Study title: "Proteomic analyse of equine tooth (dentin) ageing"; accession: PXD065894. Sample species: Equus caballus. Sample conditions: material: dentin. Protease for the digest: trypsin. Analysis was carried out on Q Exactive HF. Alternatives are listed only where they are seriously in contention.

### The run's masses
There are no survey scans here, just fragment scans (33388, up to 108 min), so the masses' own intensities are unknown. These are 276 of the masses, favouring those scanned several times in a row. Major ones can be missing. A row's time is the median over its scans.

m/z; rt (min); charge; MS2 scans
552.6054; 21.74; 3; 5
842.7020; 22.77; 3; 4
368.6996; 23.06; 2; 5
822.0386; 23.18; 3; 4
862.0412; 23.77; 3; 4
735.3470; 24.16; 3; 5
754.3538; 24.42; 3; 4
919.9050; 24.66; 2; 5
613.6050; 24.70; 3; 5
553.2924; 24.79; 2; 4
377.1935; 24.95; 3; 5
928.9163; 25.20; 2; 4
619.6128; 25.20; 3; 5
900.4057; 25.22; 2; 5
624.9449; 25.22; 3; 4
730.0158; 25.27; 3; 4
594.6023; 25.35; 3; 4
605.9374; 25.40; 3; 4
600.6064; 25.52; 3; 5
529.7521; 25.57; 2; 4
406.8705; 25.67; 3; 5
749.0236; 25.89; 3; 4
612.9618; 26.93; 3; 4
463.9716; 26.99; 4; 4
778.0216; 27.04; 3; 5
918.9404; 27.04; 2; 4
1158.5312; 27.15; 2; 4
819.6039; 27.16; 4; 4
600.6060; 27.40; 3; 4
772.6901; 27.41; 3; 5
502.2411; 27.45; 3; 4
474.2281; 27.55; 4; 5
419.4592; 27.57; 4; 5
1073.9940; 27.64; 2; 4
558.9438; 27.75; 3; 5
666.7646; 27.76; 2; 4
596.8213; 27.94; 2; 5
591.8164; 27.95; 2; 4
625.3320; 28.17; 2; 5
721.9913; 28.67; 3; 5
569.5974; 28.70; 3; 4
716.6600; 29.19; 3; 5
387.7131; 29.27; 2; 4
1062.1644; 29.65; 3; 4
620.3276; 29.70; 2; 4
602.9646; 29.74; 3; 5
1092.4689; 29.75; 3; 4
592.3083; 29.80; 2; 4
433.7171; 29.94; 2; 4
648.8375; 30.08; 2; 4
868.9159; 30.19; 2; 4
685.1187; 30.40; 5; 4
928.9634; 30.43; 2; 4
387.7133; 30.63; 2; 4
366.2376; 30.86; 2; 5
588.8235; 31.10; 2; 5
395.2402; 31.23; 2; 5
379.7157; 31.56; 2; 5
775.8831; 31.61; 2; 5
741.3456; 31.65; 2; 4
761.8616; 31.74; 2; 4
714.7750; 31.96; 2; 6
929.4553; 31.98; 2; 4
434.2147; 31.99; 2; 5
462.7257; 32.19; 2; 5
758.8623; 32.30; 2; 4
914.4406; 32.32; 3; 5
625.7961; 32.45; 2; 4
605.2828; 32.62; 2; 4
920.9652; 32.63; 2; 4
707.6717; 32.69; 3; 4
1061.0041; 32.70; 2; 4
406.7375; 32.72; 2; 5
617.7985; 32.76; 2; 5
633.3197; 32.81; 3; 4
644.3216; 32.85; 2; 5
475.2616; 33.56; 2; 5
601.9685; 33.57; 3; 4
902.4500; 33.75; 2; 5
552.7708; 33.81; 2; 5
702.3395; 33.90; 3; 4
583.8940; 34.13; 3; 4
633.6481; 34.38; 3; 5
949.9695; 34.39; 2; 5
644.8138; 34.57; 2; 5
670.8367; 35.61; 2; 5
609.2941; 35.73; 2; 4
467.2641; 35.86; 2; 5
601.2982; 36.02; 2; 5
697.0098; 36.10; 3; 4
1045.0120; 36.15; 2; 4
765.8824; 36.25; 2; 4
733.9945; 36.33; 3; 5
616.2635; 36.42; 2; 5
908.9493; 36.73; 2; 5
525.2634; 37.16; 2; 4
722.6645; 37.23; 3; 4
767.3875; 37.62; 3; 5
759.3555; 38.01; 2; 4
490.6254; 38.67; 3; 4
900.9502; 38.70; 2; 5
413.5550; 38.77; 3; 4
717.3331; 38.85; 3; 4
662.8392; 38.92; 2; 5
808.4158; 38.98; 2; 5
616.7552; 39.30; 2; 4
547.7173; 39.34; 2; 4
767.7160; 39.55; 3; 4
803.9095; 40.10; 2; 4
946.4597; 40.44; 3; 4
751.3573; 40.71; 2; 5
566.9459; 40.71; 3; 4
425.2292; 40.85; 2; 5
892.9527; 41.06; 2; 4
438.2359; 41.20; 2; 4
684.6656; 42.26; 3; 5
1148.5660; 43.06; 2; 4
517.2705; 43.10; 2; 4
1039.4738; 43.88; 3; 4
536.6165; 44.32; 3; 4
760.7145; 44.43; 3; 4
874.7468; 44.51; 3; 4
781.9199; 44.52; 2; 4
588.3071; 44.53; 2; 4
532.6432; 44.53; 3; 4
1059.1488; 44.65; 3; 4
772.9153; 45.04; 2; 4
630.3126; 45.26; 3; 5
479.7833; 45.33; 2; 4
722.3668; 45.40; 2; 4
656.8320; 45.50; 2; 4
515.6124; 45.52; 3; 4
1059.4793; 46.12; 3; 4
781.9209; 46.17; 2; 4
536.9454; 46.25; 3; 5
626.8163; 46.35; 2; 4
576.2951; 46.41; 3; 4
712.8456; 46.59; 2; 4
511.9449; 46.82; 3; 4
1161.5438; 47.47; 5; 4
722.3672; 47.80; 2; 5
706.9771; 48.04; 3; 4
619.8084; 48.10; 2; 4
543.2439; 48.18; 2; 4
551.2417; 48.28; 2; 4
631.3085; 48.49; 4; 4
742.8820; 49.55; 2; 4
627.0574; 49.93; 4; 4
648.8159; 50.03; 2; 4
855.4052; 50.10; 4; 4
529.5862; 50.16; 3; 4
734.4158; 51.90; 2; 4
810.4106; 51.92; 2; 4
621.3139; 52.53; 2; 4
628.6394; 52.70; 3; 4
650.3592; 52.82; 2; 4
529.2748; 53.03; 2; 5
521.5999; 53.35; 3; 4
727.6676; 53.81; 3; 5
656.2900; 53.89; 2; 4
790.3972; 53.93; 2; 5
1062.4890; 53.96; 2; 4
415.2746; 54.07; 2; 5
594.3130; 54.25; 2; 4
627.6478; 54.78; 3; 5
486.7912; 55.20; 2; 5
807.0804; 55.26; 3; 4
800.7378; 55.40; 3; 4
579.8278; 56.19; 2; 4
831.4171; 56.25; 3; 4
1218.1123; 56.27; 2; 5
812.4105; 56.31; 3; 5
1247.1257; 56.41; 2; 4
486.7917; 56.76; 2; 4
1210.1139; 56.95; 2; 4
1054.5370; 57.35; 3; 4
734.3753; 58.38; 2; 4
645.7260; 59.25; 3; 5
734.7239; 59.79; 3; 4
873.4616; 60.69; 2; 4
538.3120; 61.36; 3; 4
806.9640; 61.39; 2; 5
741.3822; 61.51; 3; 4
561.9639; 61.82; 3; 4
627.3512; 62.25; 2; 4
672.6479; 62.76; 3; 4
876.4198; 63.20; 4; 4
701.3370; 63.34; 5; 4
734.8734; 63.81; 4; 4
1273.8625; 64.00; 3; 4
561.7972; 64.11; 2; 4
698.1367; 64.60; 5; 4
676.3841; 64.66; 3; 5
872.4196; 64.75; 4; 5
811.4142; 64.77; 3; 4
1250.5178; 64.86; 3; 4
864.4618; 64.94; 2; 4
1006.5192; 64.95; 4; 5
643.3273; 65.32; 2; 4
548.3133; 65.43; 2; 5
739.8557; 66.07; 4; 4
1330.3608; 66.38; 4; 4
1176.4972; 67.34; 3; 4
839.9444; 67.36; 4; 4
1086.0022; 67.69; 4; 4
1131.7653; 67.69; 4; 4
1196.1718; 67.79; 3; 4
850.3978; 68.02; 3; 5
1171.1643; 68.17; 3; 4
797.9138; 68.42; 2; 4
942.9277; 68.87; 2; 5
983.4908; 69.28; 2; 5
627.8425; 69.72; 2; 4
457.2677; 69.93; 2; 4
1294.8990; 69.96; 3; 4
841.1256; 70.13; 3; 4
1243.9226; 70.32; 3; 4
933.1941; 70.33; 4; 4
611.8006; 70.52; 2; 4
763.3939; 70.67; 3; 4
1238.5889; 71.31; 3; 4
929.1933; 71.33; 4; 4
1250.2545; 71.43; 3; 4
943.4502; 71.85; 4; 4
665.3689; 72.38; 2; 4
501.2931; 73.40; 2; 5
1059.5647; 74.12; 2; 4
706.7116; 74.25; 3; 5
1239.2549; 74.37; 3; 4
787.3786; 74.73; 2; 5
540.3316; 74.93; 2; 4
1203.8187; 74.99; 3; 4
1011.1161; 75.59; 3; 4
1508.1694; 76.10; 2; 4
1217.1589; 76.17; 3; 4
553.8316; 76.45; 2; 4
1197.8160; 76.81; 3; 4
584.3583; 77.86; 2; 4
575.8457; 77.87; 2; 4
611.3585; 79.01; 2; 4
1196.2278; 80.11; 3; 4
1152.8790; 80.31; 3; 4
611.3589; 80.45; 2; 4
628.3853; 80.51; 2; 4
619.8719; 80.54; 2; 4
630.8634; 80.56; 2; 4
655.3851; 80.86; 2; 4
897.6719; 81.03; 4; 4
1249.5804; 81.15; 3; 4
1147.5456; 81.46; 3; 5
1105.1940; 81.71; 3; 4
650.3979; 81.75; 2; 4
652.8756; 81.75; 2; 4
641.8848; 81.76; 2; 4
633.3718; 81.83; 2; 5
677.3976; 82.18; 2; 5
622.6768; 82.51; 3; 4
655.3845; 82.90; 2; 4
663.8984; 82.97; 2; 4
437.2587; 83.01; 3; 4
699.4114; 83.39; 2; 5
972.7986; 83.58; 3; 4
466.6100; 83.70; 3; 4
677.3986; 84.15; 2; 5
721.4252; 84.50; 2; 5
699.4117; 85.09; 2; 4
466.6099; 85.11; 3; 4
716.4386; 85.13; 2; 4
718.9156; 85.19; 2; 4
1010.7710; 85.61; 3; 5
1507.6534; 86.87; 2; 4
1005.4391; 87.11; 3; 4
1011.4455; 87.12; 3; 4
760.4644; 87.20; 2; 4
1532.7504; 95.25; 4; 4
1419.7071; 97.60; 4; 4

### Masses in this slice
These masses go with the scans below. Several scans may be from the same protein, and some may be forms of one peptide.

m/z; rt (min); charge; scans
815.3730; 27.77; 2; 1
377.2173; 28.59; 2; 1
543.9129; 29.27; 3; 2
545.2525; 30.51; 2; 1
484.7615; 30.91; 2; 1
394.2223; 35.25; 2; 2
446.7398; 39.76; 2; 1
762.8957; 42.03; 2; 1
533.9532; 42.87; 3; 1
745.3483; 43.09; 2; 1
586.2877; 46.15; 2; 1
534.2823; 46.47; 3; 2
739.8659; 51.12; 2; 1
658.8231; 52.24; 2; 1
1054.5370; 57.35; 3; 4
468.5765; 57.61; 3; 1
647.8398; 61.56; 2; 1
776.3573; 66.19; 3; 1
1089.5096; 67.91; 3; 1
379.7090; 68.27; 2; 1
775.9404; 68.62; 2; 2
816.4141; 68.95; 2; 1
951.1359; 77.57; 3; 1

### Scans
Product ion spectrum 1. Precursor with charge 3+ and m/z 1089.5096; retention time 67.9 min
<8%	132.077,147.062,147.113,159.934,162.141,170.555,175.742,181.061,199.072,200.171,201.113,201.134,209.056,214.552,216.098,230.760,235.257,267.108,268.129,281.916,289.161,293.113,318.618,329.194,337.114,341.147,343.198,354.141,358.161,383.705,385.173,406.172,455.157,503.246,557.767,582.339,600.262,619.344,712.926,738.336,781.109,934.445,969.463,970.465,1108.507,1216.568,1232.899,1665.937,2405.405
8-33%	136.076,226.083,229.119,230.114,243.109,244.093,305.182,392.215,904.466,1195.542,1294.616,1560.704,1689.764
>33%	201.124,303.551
Peptide call: DIENQYETQITQIEHEVSSSGQ[Deamidated]EVQSSAK selected as M+1
Probability correct: 0.90
Competing matches: none found
From: Keratin, type I cytoskeletal 9 (KRT9, P35527, Homo sapiens) (or a close relative), a common contaminant
Matched peaks:
| m/z | ion |
|---|---|
| 201.124 | a2 |
| 229.119 | b2 |
| 226.083 | internal EN-H2O |
| 1195.542 | y12 |
| 392.215 | y4 |
| 244.093 | internal EN |
| 136.076 | imm(Y) |
| 1294.616 | y13 |
| 1689.764 | y16 |
| 305.182 | y3 |
| 230.114 | internal TQ |
| 1560.704 | y15 |
| 243.109 | internal NQ |
| 343.198 | internal TQI |
| 934.445 | y9 |
| 600.262 | b5 |
| 358.161 | b3 |
| 503.246 | y5-NH3 |
| 216.098 | internal QS |
| 1108.507 | y11 |
| 406.172 | internal NQY |
| 619.344 | y6 |
| 267.108 | internal EH |
| 147.113 | y1 |
| 293.113 | internal YE |

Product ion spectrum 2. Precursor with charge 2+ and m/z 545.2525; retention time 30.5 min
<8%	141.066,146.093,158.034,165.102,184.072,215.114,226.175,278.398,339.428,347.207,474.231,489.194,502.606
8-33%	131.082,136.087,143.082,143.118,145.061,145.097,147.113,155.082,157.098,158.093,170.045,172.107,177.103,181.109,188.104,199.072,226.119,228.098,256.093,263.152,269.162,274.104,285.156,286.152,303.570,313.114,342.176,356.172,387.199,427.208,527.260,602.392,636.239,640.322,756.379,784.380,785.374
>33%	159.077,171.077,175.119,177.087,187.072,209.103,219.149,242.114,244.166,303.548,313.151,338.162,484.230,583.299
Peptide call: HAFAGVGSGESA
Probability correct: 0.99
Competing matches: none found
From: Alpha-2-HS-glycoprotein (AHSG, A0A5F5Q0V8)
Matched peaks:
| m/z | ion |
|---|---|
| 177.087 | y2 |
| 209.103 | b2 |
| 484.230 | b5 |
| 583.299 | b6 |
| 338.162 | b3-H2O |
| 159.077 | y2-H2O |
| 356.172 | b3 |
| 181.109 | a2 |
| 285.156 | internal AGVG |
| 274.104 | internal SGE |
| 784.380 | b9 |
| 640.322 | b7 |
| 256.093 | internal SGE-H2O |
| 427.208 | b4 |
| 756.379 | a9 |
| 489.194 | y6-H2O |

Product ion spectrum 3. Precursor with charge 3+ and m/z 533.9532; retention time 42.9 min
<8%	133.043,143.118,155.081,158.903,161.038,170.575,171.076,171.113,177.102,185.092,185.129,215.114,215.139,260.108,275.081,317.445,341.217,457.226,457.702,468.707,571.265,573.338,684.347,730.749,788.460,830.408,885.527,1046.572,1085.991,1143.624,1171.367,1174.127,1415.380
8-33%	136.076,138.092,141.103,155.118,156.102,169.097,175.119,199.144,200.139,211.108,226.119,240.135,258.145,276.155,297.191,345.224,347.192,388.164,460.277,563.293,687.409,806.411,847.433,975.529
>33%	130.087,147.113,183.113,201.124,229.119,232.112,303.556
Peptide call: EVIDPAKC[Carbamidomethyl]NLLAEK
Probability correct: 0.99
Competing matches: none found
From: Alpha-2-HS-glycoprotein (AHSG, A0A5F5Q0V8)
Matched peaks:
| m/z | ion |
|---|---|
| 201.124 | a2 |
| 147.113 | y1 |
| 130.087 | y1-NH3 |
| 229.119 | b2 |
| 258.145 | y2-H2O |
| 347.192 | y3 |
| 460.277 | y4 |
| 847.433 | y7 |
| 200.139 | internal AK |
| 169.097 | internal PA |
| 276.155 | y2 |
| 141.103 | internal PA-CO |
| 975.529 | y8 |
| 211.108 | b2-H2O |
| 388.164 | internal C[Carbamidomethyl]NL |
| 687.409 | y6 |
| 297.191 | internal PAK |
| 275.081 | internal C[Carbamidomethyl]N |
| 133.043 | imm(C(cam)) |
| 1046.572 | y9 |
| 684.347 | internal PAKC[Carbamidomethyl]NL |
| 571.265 | internal PAKC[Carbamidomethyl]N |
| 830.408 | y7-NH3 |
| 1143.624 | y10 |
| 457.226 | b4 |
| 185.129 | internal LA |
| 341.217 | internal NLL |

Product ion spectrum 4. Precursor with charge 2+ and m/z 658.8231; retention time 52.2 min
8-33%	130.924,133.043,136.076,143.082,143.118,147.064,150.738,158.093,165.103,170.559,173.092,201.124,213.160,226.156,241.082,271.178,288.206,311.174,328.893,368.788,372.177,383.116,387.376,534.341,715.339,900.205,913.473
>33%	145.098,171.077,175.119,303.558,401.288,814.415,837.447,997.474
Peptide call: TAFC[Carbamidomethyl]SSEFVIR
Probability correct: 0.99
Competing matches: none found
From: Metalloproteinase inhibitor 1 (TIMP1, O02722)
Matched peaks:
| m/z | ion |
|---|---|
| 175.119 | y1 |
| 837.447 | y7 |
| 997.474 | y8 |
| 145.098 | a2 |
| 173.092 | b2 |
| 271.178 | y2-NH3 |
| 534.341 | y4 |
| 133.043 | imm(C(cam)) |
| 158.093 | y1-NH3 |
| 288.206 | y2 |

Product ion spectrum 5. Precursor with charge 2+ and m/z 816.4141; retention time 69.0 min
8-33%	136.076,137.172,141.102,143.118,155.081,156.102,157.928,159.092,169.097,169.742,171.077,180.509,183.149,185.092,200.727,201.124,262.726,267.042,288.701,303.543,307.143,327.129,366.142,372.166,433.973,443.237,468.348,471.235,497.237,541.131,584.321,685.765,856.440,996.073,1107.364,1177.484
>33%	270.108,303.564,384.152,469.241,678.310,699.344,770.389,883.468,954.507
Peptide call: VSFHLDALAPGDGGLY
Probability correct: 0.90
Competing matches: none found
From: Alpha-1-B glycoprotein (A1BG, F6VJR6)
Matched peaks:
| m/z | ion |
|---|---|
| 678.310 | y7 |
| 954.507 | b9 |
| 270.108 | internal PGD |
| 770.389 | b7 |
| 883.468 | b8 |
| 699.344 | b6 |
| 384.152 | internal PGDGG |
| 327.129 | internal PGDG |
| 136.076 | imm(Y) |
| 497.237 | internal PGDGGL |
| 584.321 | b5 |
| 443.237 | a4 |
| 169.097 | b2-H2O |
| 471.235 | b4 |
| 372.166 | internal SFH |

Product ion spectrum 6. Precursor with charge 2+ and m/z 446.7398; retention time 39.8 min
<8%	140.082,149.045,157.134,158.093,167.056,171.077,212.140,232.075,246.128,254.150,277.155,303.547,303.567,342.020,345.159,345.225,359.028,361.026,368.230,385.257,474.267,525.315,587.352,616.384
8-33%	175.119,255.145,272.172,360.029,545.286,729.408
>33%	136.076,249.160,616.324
Peptide call: YLAC[Carbamidomethyl]LPR
Probability correct: 0.99
Competing matches: none found
From: Metalloproteinase inhibitor 1 (TIMP1, O02722)
Matched peaks:
| m/z | ion |
|---|---|
| 136.076 | imm(Y) |
| 616.324 | y5 |
| 249.160 | a2 |
| 255.145 | y2-NH3 |
| 545.286 | y4 |
| 175.119 | y1 |
| 272.172 | y2 |
| 729.408 | y6 |
| 232.075 | internal AC[Carbamidomethyl] |
| 277.155 | b2 |
| 158.093 | y1-NH3 |
| 385.257 | y3 |
| 368.230 | y3-NH3 |
| 345.159 | internal LAC[Carbamidomethyl] |

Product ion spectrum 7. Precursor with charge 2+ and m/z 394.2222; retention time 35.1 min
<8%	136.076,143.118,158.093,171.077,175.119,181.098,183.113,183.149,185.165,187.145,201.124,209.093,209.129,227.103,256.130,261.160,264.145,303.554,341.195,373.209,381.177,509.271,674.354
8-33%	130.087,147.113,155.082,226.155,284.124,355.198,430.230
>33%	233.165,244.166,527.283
Peptide call: LFPGEPK
Probability correct: 0.99
Competing matches: none found
From: Matrix metallopeptidase 20 (MMP20, F7BFH0)
Matched peaks:
| m/z | ion |
|---|---|
| 244.166 | y2 |
| 233.165 | a2 |
| 527.283 | y5 |
| 284.124 | internal PGE |
| 155.082 | internal PG |
| 226.155 | y2-H2O |
| 147.113 | y1 |
| 430.230 | y4 |
| 355.198 | y3-H2O |
| 130.087 | y1-NH3 |
| 227.103 | internal EP |
| 261.160 | b2 |
| 264.145 | y5++ |
| 381.177 | internal PGEP |
| 509.271 | y5-H2O |
| 373.209 | y3 |
| 674.354 | y6 |
| 209.093 | internal EP-H2O |

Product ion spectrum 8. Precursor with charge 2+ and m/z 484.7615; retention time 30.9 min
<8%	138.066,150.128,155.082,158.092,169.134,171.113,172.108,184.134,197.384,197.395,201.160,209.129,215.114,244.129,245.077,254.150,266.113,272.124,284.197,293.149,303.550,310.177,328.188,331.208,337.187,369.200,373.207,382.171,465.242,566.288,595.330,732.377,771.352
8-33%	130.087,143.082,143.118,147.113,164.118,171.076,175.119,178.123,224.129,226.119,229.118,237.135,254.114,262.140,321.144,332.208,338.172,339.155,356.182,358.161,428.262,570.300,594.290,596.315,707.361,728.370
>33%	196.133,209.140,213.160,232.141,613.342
Peptide call: HVLN[Deamidated]Q[Deamidated]IDK
Probability correct: 0.90
Competing matches: none found
From: Alpha-2-HS-glycoprotein (AHSG, A0A5F5Q0V8)
Matched peaks:
| m/z | ion |
|---|---|
| 209.140 | a2 |
| 237.135 | b2 |
| 130.087 | y1-NH3 |
| 262.140 | y2 |
| 147.113 | y1 |
| 358.161 | internal LN[Deamidated]Q[Deamidated] |
| 594.290 | b5 |
| 332.208 | b3-H2O |
| 244.129 | y2-H2O |
| 328.188 | internal VLN[Deamidated] |
| 732.377 | y6 |
| 465.242 | b4 |

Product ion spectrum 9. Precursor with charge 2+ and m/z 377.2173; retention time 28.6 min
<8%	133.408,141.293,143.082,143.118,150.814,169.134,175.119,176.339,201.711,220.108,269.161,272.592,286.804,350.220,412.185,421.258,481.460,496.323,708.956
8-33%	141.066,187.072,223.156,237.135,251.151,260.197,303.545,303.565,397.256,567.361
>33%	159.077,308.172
Peptide call: DAAVHLK
Probability correct: 0.95
Competing matches: none found
From: Matrix metallopeptidase 20 (MMP20, F7BFH0)
Matched peaks:
| m/z | ion |
|---|---|
| 159.077 | a2 |
| 308.172 | internal AVH |
| 187.072 | b2 |
| 251.151 | internal HL |
| 397.256 | y3 |
| 567.361 | y5 |
| 237.135 | internal VH |
| 223.156 | internal HL-CO |
| 260.197 | y2 |
| 350.220 | internal VHL |
| 496.323 | y4 |
| 421.258 | internal AVHL |
| 143.082 | internal AA |

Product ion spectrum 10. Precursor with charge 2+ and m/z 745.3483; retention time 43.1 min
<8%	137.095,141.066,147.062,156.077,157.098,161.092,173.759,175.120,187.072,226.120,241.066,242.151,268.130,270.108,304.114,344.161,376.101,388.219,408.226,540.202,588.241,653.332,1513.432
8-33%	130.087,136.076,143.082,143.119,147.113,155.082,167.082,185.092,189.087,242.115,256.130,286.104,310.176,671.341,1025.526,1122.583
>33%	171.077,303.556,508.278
Peptide call: STDPSALM[Oxidation]YPTYK
Probability correct: 0.70
Competing matches: STDP[Oxidation]SALMYPTYK (prob. 0.25)
The doubt is over which residue is modified.
From: Matrix metallopeptidase 20 (MMP20, F7BFH0)
Matched peaks, assuming the first:
| m/z | ion |
|---|---|
| 171.077 | b2-H2O |
| 508.278 | y4 |
| 310.176 | y2 |
| 167.082 | internal PS-H2O |
| 185.092 | internal PS |
| 256.130 | internal PSA |
| 671.341 | y5 |
| 189.087 | b2 |
| 147.113 | y1 |
| 1025.526 | y9-CH4SO |
| 130.087 | y1-NH3 |
| 286.104 | b3-H2O |
| 136.076 | imm(Y) |
| 1122.583 | y10-CH4SO |
| 161.092 | a2 |
| 157.098 | internal PS-CO |
| 653.332 | y5-H2O |
| 304.114 | b3 |

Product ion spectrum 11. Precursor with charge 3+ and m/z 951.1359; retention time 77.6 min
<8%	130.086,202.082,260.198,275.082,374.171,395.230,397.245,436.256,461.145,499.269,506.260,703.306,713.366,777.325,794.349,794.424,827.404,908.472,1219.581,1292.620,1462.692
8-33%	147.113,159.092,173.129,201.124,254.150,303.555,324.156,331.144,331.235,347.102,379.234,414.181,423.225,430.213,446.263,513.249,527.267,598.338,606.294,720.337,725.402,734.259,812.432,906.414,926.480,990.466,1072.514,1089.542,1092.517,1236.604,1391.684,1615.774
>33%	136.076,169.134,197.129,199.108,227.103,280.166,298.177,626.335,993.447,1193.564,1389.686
Peptide call: VPVGC[Carbamidomethyl]LVSNYFPEPVTVSWNC[Carbamidomethyl]DALK
Probability correct: 0.99
Competing matches: none found
From: Immunoglobulin heavy constant mu (IGHM, H9GZQ9)
Matched peaks:
| m/z | ion |
|---|---|
| 169.134 | a2 |
| 136.076 | imm(Y) |
| 993.447 | y8 |
| 227.103 | internal PE |
| 626.335 | b6 |
| 280.166 | internal PVT-H2O |
| 197.129 | b2 |
| 1193.564 | y10 |
| 199.108 | internal PE-CO |
| 298.177 | internal PVT |
| 1389.686 | y12 |
| 926.480 | b9 |
| 720.337 | y6 |
| 1089.542 | b10 |
| 906.414 | y7 |
| 1092.517 | y9 |
| 527.267 | internal PVGC[Carbamidomethyl]L |
| 606.294 | y5 |
| 598.338 | a6 |
| 725.402 | b7 |
| 173.129 | internal VT-CO |
| 324.156 | internal PEP |
| 1615.774 | y14 |
| 430.213 | internal VGC[Carbamidomethyl]L |
| 331.235 | y3 |
| 1072.514 | b10-NH3 |
| 254.150 | internal PVG |
| 147.113 | y1 |
| 1236.604 | b11 |
| 347.102 | internal C[Carbamidomethyl]DA |
| 414.181 | internal PVGC[Carbamidomethyl] |
| 201.124 | internal VT |
| 331.144 | internal GC[Carbamidomethyl]L |
| 513.249 | b5 |
| 159.092 | imm(W) |
| 423.225 | internal PEPV |
| 812.432 | b8 |
| 446.263 | y4 |
| 260.198 | y2 |
| 130.086 | y1-NH3 |
| 1219.581 | b11-NH3 |
| 703.306 | y6-NH3 |
| 908.472 | b9-H2O |
| 461.145 | internal NC[Carbamidomethyl]DA |
| 397.245 | internal PVTV |
| 275.082 | internal NC[Carbamidomethyl] |
| 374.171 | internal FPE |
| 202.082 | internal SN |
| 794.424 | b8-H2O |

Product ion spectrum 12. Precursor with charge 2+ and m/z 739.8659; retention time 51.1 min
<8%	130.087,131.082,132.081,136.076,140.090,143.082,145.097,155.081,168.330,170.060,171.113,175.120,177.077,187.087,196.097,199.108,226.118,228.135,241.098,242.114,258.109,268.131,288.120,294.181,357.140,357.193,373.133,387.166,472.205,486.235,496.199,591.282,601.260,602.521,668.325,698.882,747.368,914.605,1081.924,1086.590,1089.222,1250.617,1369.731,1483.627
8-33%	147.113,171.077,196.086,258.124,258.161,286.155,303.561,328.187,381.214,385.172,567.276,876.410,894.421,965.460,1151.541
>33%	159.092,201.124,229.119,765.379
Peptide call: VQ[Deamidated]VWAQ[Deamidated]PTGESFK
Probability correct: 0.99
Competing matches: none found
From: Alpha-2-HS-glycoprotein (AHSG, A0A5F5Q0V8)
Matched peaks:
| m/z | ion |
|---|---|
| 229.119 | b2 |
| 765.379 | y7 |
| 201.124 | a2 |
| 159.092 | imm(W) |
| 965.460 | y9 |
| 1151.541 | y10 |
| 258.161 | internal VW-CO |
| 328.187 | b3 |
| 385.172 | internal Q[Deamidated]PTG |
| 876.410 | y8-H2O |
| 258.124 | internal WA |
| 286.155 | internal VW |
| 894.421 | y8 |
| 147.113 | y1 |
| 381.214 | y3 |
| 567.276 | y5 |
| 171.113 | internal PT-CO |
| 357.193 | internal VWA |
| 199.108 | internal PT |
| 668.325 | y6 |
| 288.120 | internal TGE |
| 472.205 | internal PTGES |
| 1250.617 | y11 |
| 387.166 | internal WAQ[Deamidated] |
| 294.181 | y2 |
| 747.368 | y7-H2O |
| 486.235 | internal Q[Deamidated]VWA |
| 130.087 | y1-NH3 |

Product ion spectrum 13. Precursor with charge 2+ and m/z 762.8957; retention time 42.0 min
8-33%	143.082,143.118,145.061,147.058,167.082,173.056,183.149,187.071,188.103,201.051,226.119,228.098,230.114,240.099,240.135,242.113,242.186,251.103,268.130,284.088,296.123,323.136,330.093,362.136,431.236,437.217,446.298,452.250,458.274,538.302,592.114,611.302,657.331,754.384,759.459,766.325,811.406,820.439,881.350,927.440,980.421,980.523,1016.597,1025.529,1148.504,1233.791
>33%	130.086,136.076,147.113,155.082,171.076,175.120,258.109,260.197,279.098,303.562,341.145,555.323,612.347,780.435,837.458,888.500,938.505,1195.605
Peptide call: YDTEKEDVVSVLK
Probability correct: 0.99
Competing matches: none found
From: Matrix metallopeptidase 20 (MMP20, F7BFH0)
Matched peaks:
| m/z | ion |
|---|---|
| 260.197 | y2 |
| 147.113 | y1 |
| 136.076 | imm(Y) |
| 130.086 | y1-NH3 |
| 279.098 | b2 |
| 888.500 | y8 |
| 251.103 | a2 |
| 980.421 | b8 |
| 446.298 | y4 |
| 362.136 | b3-H2O |
| 1016.597 | y9 |
| 766.325 | b6 |
| 881.350 | b7 |
| 1148.504 | b10-H2O |
| 754.384 | precursor-NH3++ |
| 759.459 | y7 |
| 242.186 | y2-H2O |

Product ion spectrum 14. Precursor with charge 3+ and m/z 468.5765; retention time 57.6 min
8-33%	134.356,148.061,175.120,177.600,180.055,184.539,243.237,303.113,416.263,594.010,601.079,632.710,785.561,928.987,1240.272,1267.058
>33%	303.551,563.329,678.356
Peptide call: C[Carbamidomethyl]AAPLGGVDFQLR
Probability correct: 0.90
Competing matches: none found
From: Alpha-1-B glycoprotein (A1BG, F6VJR6)
Matched peaks:
| m/z | ion |
|---|---|
| 563.329 | y4 |
| 678.356 | y5 |
| 175.120 | y1 |
| 303.113 | b3 |
| 416.263 | y3 |

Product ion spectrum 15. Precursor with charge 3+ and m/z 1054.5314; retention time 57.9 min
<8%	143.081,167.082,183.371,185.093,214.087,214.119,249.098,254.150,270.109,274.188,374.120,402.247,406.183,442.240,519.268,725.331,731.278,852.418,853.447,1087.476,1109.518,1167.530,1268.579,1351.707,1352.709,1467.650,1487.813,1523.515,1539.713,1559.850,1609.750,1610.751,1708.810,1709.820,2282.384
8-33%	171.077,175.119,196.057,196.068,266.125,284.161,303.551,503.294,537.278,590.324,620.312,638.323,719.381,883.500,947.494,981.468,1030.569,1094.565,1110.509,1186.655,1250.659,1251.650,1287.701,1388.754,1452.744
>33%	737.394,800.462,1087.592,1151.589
Peptide call: HQGTITVN[Deamidated]EEGTQAAAVTTVGFM[Oxidation]PLSTQVR selected as M+1
Probability correct: 0.90
Competing matches: none found
From: Serpin family D member 1 (SERPIND1, F7BM31)
Matched peaks:
| m/z | ion |
|---|---|
| 1087.592 | y10-CH4SO |
| 800.462 | y7 |
| 1151.589 | y10 |
| 737.394 | b7 |
| 1388.754 | y13-CH4SO |
| 1186.655 | y11-CH4SO |
| 1030.569 | y9-CH4SO |
| 883.500 | y8-CH4SO |
| 981.468 | b9 |
| 175.119 | y1 |
| 266.125 | b2 |
| 1287.701 | y12-CH4SO |
| 1094.565 | y9 |
| 719.381 | b7-H2O |
| 1452.744 | y13 |
| 590.324 | y5 |
| 537.278 | b5 |
| 947.494 | y8 |
| 638.323 | b6 |
| 503.294 | y4 |
| 1250.659 | y11 |
| 1110.509 | b10 |
| 620.312 | b6-H2O |
| 1487.813 | y14-CH4SO |
| 1167.530 | b11 |
| 1610.751 | b16 iso1 |
| 274.188 | y2 |
| 1352.709 | y12 iso1 |
| 1609.750 | b16 |
| 1268.579 | b12 |
| 519.268 | b5-H2O |
| 852.418 | b8 |
| 374.120 | internal N[Deamidated]EE |
| 402.247 | y3 |
| 406.183 | b4-H2O |
| 1709.820 | b17 iso1 |
| 214.119 | internal AAA |
| 1351.707 | y12 |
| 143.081 | internal AA |
| 1708.810 | b17 |
| 249.098 | b2-NH3 |
| 725.331 | b14-H2O++ |

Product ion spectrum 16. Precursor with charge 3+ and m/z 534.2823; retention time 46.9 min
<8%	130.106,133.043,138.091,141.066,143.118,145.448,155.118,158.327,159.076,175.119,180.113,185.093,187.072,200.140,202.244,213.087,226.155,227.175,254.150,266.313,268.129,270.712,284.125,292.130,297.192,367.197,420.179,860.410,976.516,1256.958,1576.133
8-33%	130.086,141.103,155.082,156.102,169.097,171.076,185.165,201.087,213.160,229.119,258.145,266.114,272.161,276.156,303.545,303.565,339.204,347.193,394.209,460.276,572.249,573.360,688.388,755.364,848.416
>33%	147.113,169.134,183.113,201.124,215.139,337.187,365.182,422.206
Compared with scan 3, this peptide measures about 0.99 Da heavier. The peaks in common include that scan's b2, y1, y2, y3 and y4. Moved by the same mass: that scan's y6 to 688.388, y7 to 848.416, y8 to 976.516.
Peptide call: EVIDPAKC[Carbamidomethyl]N[Deamidated]LLAEK
Probability correct: 0.99
Competing matches: none found
From: Alpha-2-HS-glycoprotein (AHSG, A0A5F5Q0V8)
Matched peaks:
| m/z | ion |
|---|---|
| 201.124 | a2 |
| 147.113 | y1 |
| 229.119 | b2 |
| 130.086 | y1-NH3 |
| 848.416 | y7 |
| 573.360 | y5 |
| 347.193 | y3 |
| 258.145 | y2-H2O |
| 460.276 | y4 |
| 572.249 | internal PAKC[Carbamidomethyl]N[Deamidated] |
| 276.156 | y2 |
| 688.388 | y6 |
| 297.192 | internal PAK |
| 976.516 | y8 |
| 133.043 | imm(C(cam)) |
| 284.125 | internal DPA |

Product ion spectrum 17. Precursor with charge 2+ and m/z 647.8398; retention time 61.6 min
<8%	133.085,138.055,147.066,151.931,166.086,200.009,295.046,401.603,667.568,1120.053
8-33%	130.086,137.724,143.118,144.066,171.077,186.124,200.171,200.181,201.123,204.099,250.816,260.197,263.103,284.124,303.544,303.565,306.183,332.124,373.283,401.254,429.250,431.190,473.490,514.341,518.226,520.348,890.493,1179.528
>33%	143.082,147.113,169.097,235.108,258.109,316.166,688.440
Peptide call: AADFSDPAFILK
Probability correct: 0.99
Competing matches: none found
From: Serpin family D member 1 (SERPIND1, F7BM31)
Matched peaks:
| m/z | ion |
|---|---|
| 688.440 | y6 |
| 143.082 | b2 |
| 258.109 | b3 |
| 316.166 | internal PAF |
| 147.113 | y1 |
| 890.493 | y8 |
| 429.250 | internal PAFI |
| 260.197 | y2 |
| 520.348 | y4 |
| 284.124 | internal DPA |
| 373.283 | y3 |
| 130.086 | y1-NH3 |
| 431.190 | internal DPAF |

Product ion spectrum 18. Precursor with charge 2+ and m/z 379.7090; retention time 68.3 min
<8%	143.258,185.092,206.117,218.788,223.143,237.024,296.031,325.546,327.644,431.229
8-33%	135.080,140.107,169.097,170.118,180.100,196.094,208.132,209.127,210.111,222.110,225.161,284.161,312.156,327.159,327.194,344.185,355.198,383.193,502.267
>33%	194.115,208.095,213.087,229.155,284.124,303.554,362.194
Peptide call: APDVFPL
Probability correct: 0.45
Competing matches: none found
From: Immunoglobulin heavy constant mu (IGHM, H9GZQ9), if the peptide is right
Matched peaks:
| m/z | ion |
|---|---|
| 284.124 | b3 |
| 229.155 | y2 |
| 355.198 | a4 |
| 383.193 | b4 |
| 169.097 | b2 |

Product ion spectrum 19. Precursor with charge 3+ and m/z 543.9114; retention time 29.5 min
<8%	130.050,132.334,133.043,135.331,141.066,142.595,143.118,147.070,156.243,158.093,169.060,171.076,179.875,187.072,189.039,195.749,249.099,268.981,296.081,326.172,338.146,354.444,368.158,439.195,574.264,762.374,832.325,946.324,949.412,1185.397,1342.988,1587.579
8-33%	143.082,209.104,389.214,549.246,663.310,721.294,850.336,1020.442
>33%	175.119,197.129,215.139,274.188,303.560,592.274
Peptide call: Q[Deamidated]LTQ[Deamidated]HAVEGDC[Carbamidomethyl]DVR
Probability correct: 0.98
Competing matches: none found
From: Alpha-2-HS-glycoprotein (AHSG, A0A5F5Q0V8)
Matched peaks:
| m/z | ion |
|---|---|
| 274.188 | y2 |
| 175.119 | y1 |
| 215.139 | a2 |
| 592.274 | b5-H2O |
| 721.294 | y6 |
| 850.336 | y7 |
| 549.246 | y4 |
| 663.310 | b6-H2O |
| 209.104 | internal HA |
| 389.214 | y3 |
| 1020.442 | y9 |
| 368.158 | internal TQ[Deamidated]H |
| 133.043 | imm(C(cam)) |
| 832.325 | y7-H2O |
| 187.072 | internal EG |
| 949.412 | y8 |
| 439.195 | internal TQ[Deamidated]HA |
| 169.060 | internal EG-H2O |
| 158.093 | y1-NH3 |
| 762.374 | b7-H2O |
| 326.172 | b3-H2O |
| 338.146 | internal Q[Deamidated]HA |

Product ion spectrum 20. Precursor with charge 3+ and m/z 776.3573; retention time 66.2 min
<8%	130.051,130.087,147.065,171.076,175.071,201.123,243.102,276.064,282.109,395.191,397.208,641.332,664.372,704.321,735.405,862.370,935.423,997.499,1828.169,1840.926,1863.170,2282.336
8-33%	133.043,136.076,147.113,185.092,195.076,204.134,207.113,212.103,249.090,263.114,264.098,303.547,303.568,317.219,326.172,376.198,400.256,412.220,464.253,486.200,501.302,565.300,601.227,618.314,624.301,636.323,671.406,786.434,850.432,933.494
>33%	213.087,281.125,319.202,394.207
Peptide call: NPSIPDLC[Carbamidomethyl]DSGSSFDAVTM[Oxidation]LGK
Probability correct: 0.99
Competing matches: none found
From: Matrix metallopeptidase 20 (MMP20, F7BFH0)
Matched peaks:
| m/z | ion |
|---|---|
| 281.125 | b3-H2O |
| 394.207 | b4-H2O |
| 213.087 | internal PD |
| 501.302 | y5-CH4SO |
| 212.103 | b2 |
| 850.432 | y8 |
| 565.300 | y5 |
| 204.134 | y2 |
| 786.434 | y8-CH4SO |
| 464.253 | y4 |
| 317.219 | y3 |
| 133.043 | imm(C(cam)) |
| 195.076 | b2-NH3 |
| 326.172 | internal IPD |
| 249.090 | internal TM[Oxidation] |
| 185.092 | internal PS |
| 147.113 | y1 |
| 412.220 | b4 |
| 486.200 | internal PDLC[Carbamidomethyl] |
| 671.406 | y7-CH4SO |
| 601.227 | internal PDLC[Carbamidomethyl]D |
| 400.256 | y4-CH4SO |
| 624.301 | b6 |
| 175.071 | internal SS |
| 130.087 | y1-NH3 |
| 997.499 | y9 |
| 664.372 | y6 |
| 201.123 | internal SI |
| 395.191 | b4-NH3 |
| 276.064 | internal C[Carbamidomethyl]D |
| 735.405 | y7 |
| 282.109 | b3-NH3 |

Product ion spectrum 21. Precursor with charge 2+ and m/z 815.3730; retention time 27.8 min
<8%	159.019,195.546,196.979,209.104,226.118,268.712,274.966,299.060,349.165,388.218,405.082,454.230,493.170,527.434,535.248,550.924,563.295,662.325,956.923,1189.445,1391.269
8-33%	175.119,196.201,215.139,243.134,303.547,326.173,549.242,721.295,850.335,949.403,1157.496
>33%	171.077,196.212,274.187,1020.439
Peptide call: Q[Deamidated]LTQHAVEGDC[Carbamidomethyl]DVR selected as M+1
Probability correct: 0.85
Competing matches: QLTQ[Deamidated]HAVEGDC[Carbamidomethyl]DVR selected as M+1 (prob. 0.05)
From: Alpha-2-HS-glycoprotein (AHSG, A0A5F5Q0V8)
Matched peaks, assuming the first:
| m/z | ion |
|---|---|
| 274.187 | y2 |
| 1020.439 | y9 |
| 949.403 | y8 |
| 850.335 | y7 |
| 215.139 | a2 |
| 1157.496 | y10 |
| 175.119 | y1 |
| 243.134 | b2 |
| 326.173 | b3-H2O |
| 549.242 | y4 |
| 721.295 | y6 |
| 209.104 | internal HA |
| 662.325 | b6-H2O |
| 454.230 | b4-H2O |

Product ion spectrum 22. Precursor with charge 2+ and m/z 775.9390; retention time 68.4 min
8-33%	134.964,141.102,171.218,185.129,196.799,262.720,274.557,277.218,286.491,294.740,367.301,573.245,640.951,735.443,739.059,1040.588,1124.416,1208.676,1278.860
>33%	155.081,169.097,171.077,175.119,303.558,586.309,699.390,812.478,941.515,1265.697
Peptide call: ATLGPAVQ[Deamidated]LLPWQR
Probability correct: 0.99
Competing matches: none found
From: Complement factor D (A0A3Q2LBP6)
Matched peaks:
| m/z | ion |
|---|---|
| 586.309 | y4 |
| 169.097 | internal PA |
| 155.081 | b2-H2O |
| 941.515 | y7 |
| 175.119 | y1 |
| 699.390 | y5 |
| 812.478 | y6 |
| 1265.697 | y11 |
| 1208.676 | y10 |
| 1040.588 | y8 |
| 141.102 | internal PA-CO |

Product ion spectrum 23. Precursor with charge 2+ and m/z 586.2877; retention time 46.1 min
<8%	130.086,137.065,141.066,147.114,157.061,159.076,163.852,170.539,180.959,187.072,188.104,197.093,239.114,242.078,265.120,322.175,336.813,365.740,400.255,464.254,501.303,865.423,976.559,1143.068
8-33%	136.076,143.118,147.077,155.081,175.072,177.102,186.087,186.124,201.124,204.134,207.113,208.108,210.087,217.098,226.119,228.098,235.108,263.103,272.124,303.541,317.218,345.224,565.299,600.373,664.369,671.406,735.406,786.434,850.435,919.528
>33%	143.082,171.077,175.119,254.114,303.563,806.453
Against scan 20, the neutral mass is about 1155.49 Da lighter. Recurring here: that scan's y1, y2, y3, y4, y5, y6, y7 and y8.
Peptide call: SSFDAVTM[Oxidation]LGK
Probability correct: 0.99
Competing matches: none found
From: Matrix metallopeptidase 20 (MMP20, F7BFH0)
Matched peaks:
| m/z | ion |
|---|---|
| 147.077 | a2 |
| 204.134 | y2 |
| 565.299 | y5 |
| 317.218 | y3 |
| 175.072 | b2 |
| 664.369 | y6 |
| 671.406 | y7-CH4SO |
| 850.435 | y8 |
| 600.373 | y6-CH4SO |
| 735.406 | y7 |
| 786.434 | y8-CH4SO |
| 186.124 | y2-H2O |
| 400.255 | y4-CH4SO |
| 157.061 | b2-H2O |
| 501.303 | y5-CH4SO |
| 130.086 | y1-NH3 |
| 464.254 | y4 |
| 147.114 | y1 |

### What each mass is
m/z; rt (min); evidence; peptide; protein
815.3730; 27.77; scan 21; Q[Deamidated]LTQHAVEGDC[Carbamidomethyl]DVR selected as M+1; AHSG
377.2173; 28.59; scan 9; DAAVHLK; MMP20
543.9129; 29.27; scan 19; Q[Deamidated]LTQ[Deamidated]HAVEGDC[Carbamidomethyl]DVR; AHSG
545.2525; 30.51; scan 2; HAFAGVGSGESA; AHSG
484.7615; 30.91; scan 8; HVLN[Deamidated]Q[Deamidated]IDK; AHSG
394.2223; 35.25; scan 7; LFPGEPK; MMP20
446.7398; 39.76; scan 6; YLAC[Carbamidomethyl]LPR; TIMP1
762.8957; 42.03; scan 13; YDTEKEDVVSVLK; MMP20
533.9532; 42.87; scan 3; EVIDPAKC[Carbamidomethyl]NLLAEK; AHSG
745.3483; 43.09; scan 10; STDPSALM[Oxidation]YPTYK (site uncertain); MMP20
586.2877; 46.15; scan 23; SSFDAVTM[Oxidation]LGK; MMP20
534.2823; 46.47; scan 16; EVIDPAKC[Carbamidomethyl]N[Deamidated]LLAEK; AHSG
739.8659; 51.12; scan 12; VQ[Deamidated]VWAQ[Deamidated]PTGESFK; AHSG
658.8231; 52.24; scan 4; TAFC[Carbamidomethyl]SSEFVIR; TIMP1
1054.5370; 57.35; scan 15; HQGTITVN[Deamidated]EEGTQAAAVTTVGFM[Oxidation]PLSTQVR selected as M+1; SERPIND1
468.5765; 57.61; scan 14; C[Carbamidomethyl]AAPLGGVDFQLR; A1BG
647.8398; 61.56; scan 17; AADFSDPAFILK; SERPIND1
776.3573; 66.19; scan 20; NPSIPDLC[Carbamidomethyl]DSGSSFDAVTM[Oxidation]LGK; MMP20
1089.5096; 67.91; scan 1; DIENQYETQITQIEHEVSSSGQ[Deamidated]EVQSSAK selected as M+1; KRT9 of Homo sapiens (or a close relative), a contaminant
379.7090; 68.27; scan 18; APDVFPL (only a guess); IGHM, if the peptide is right
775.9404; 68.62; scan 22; ATLGPAVQ[Deamidated]LLPWQR; Complement factor D (A0A3Q2LBP6)
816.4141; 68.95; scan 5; VSFHLDALAPGDGGLY; A1BG
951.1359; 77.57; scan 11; VPVGC[Carbamidomethyl]LVSNYFPEPVTVSWNC[Carbamidomethyl]DALK; IGHM

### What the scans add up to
- Scans 2, 3, 8, 12, 16, 19 and 21: 5 peptides of Alpha-2-HS-glycoprotein (AHSG, A0A5F5Q0V8). These scans cover residues 58-78, 103-116, 211-224 and 314-325 of its 363 residues.
- Scans 4 and 6: 2 peptides of Metalloproteinase inhibitor 1 (TIMP1, O02722). These scans cover residues 33-43 and 186-192 of its 207 residues.
- Scans 5 and 14: 2 peptides of Alpha-1-B glycoprotein (A1BG, F6VJR6). These scans cover residues 235-247 and 265-280 of its 506 residues.
- Scans 7, 9, 10, 13, 20 and 23: 6 peptides of Matrix metallopeptidase 20 (MMP20, F7BFH0). These scans cover residues 110-116, 237-249, 289-310, 395-401 and 464-476 of its 483 residues.
- Scans 15 and 17: 2 peptides of Serpin family D member 1 (SERPIND1, F7BM31). These scans cover residues 247-258 and 436-465 of its 496 residues.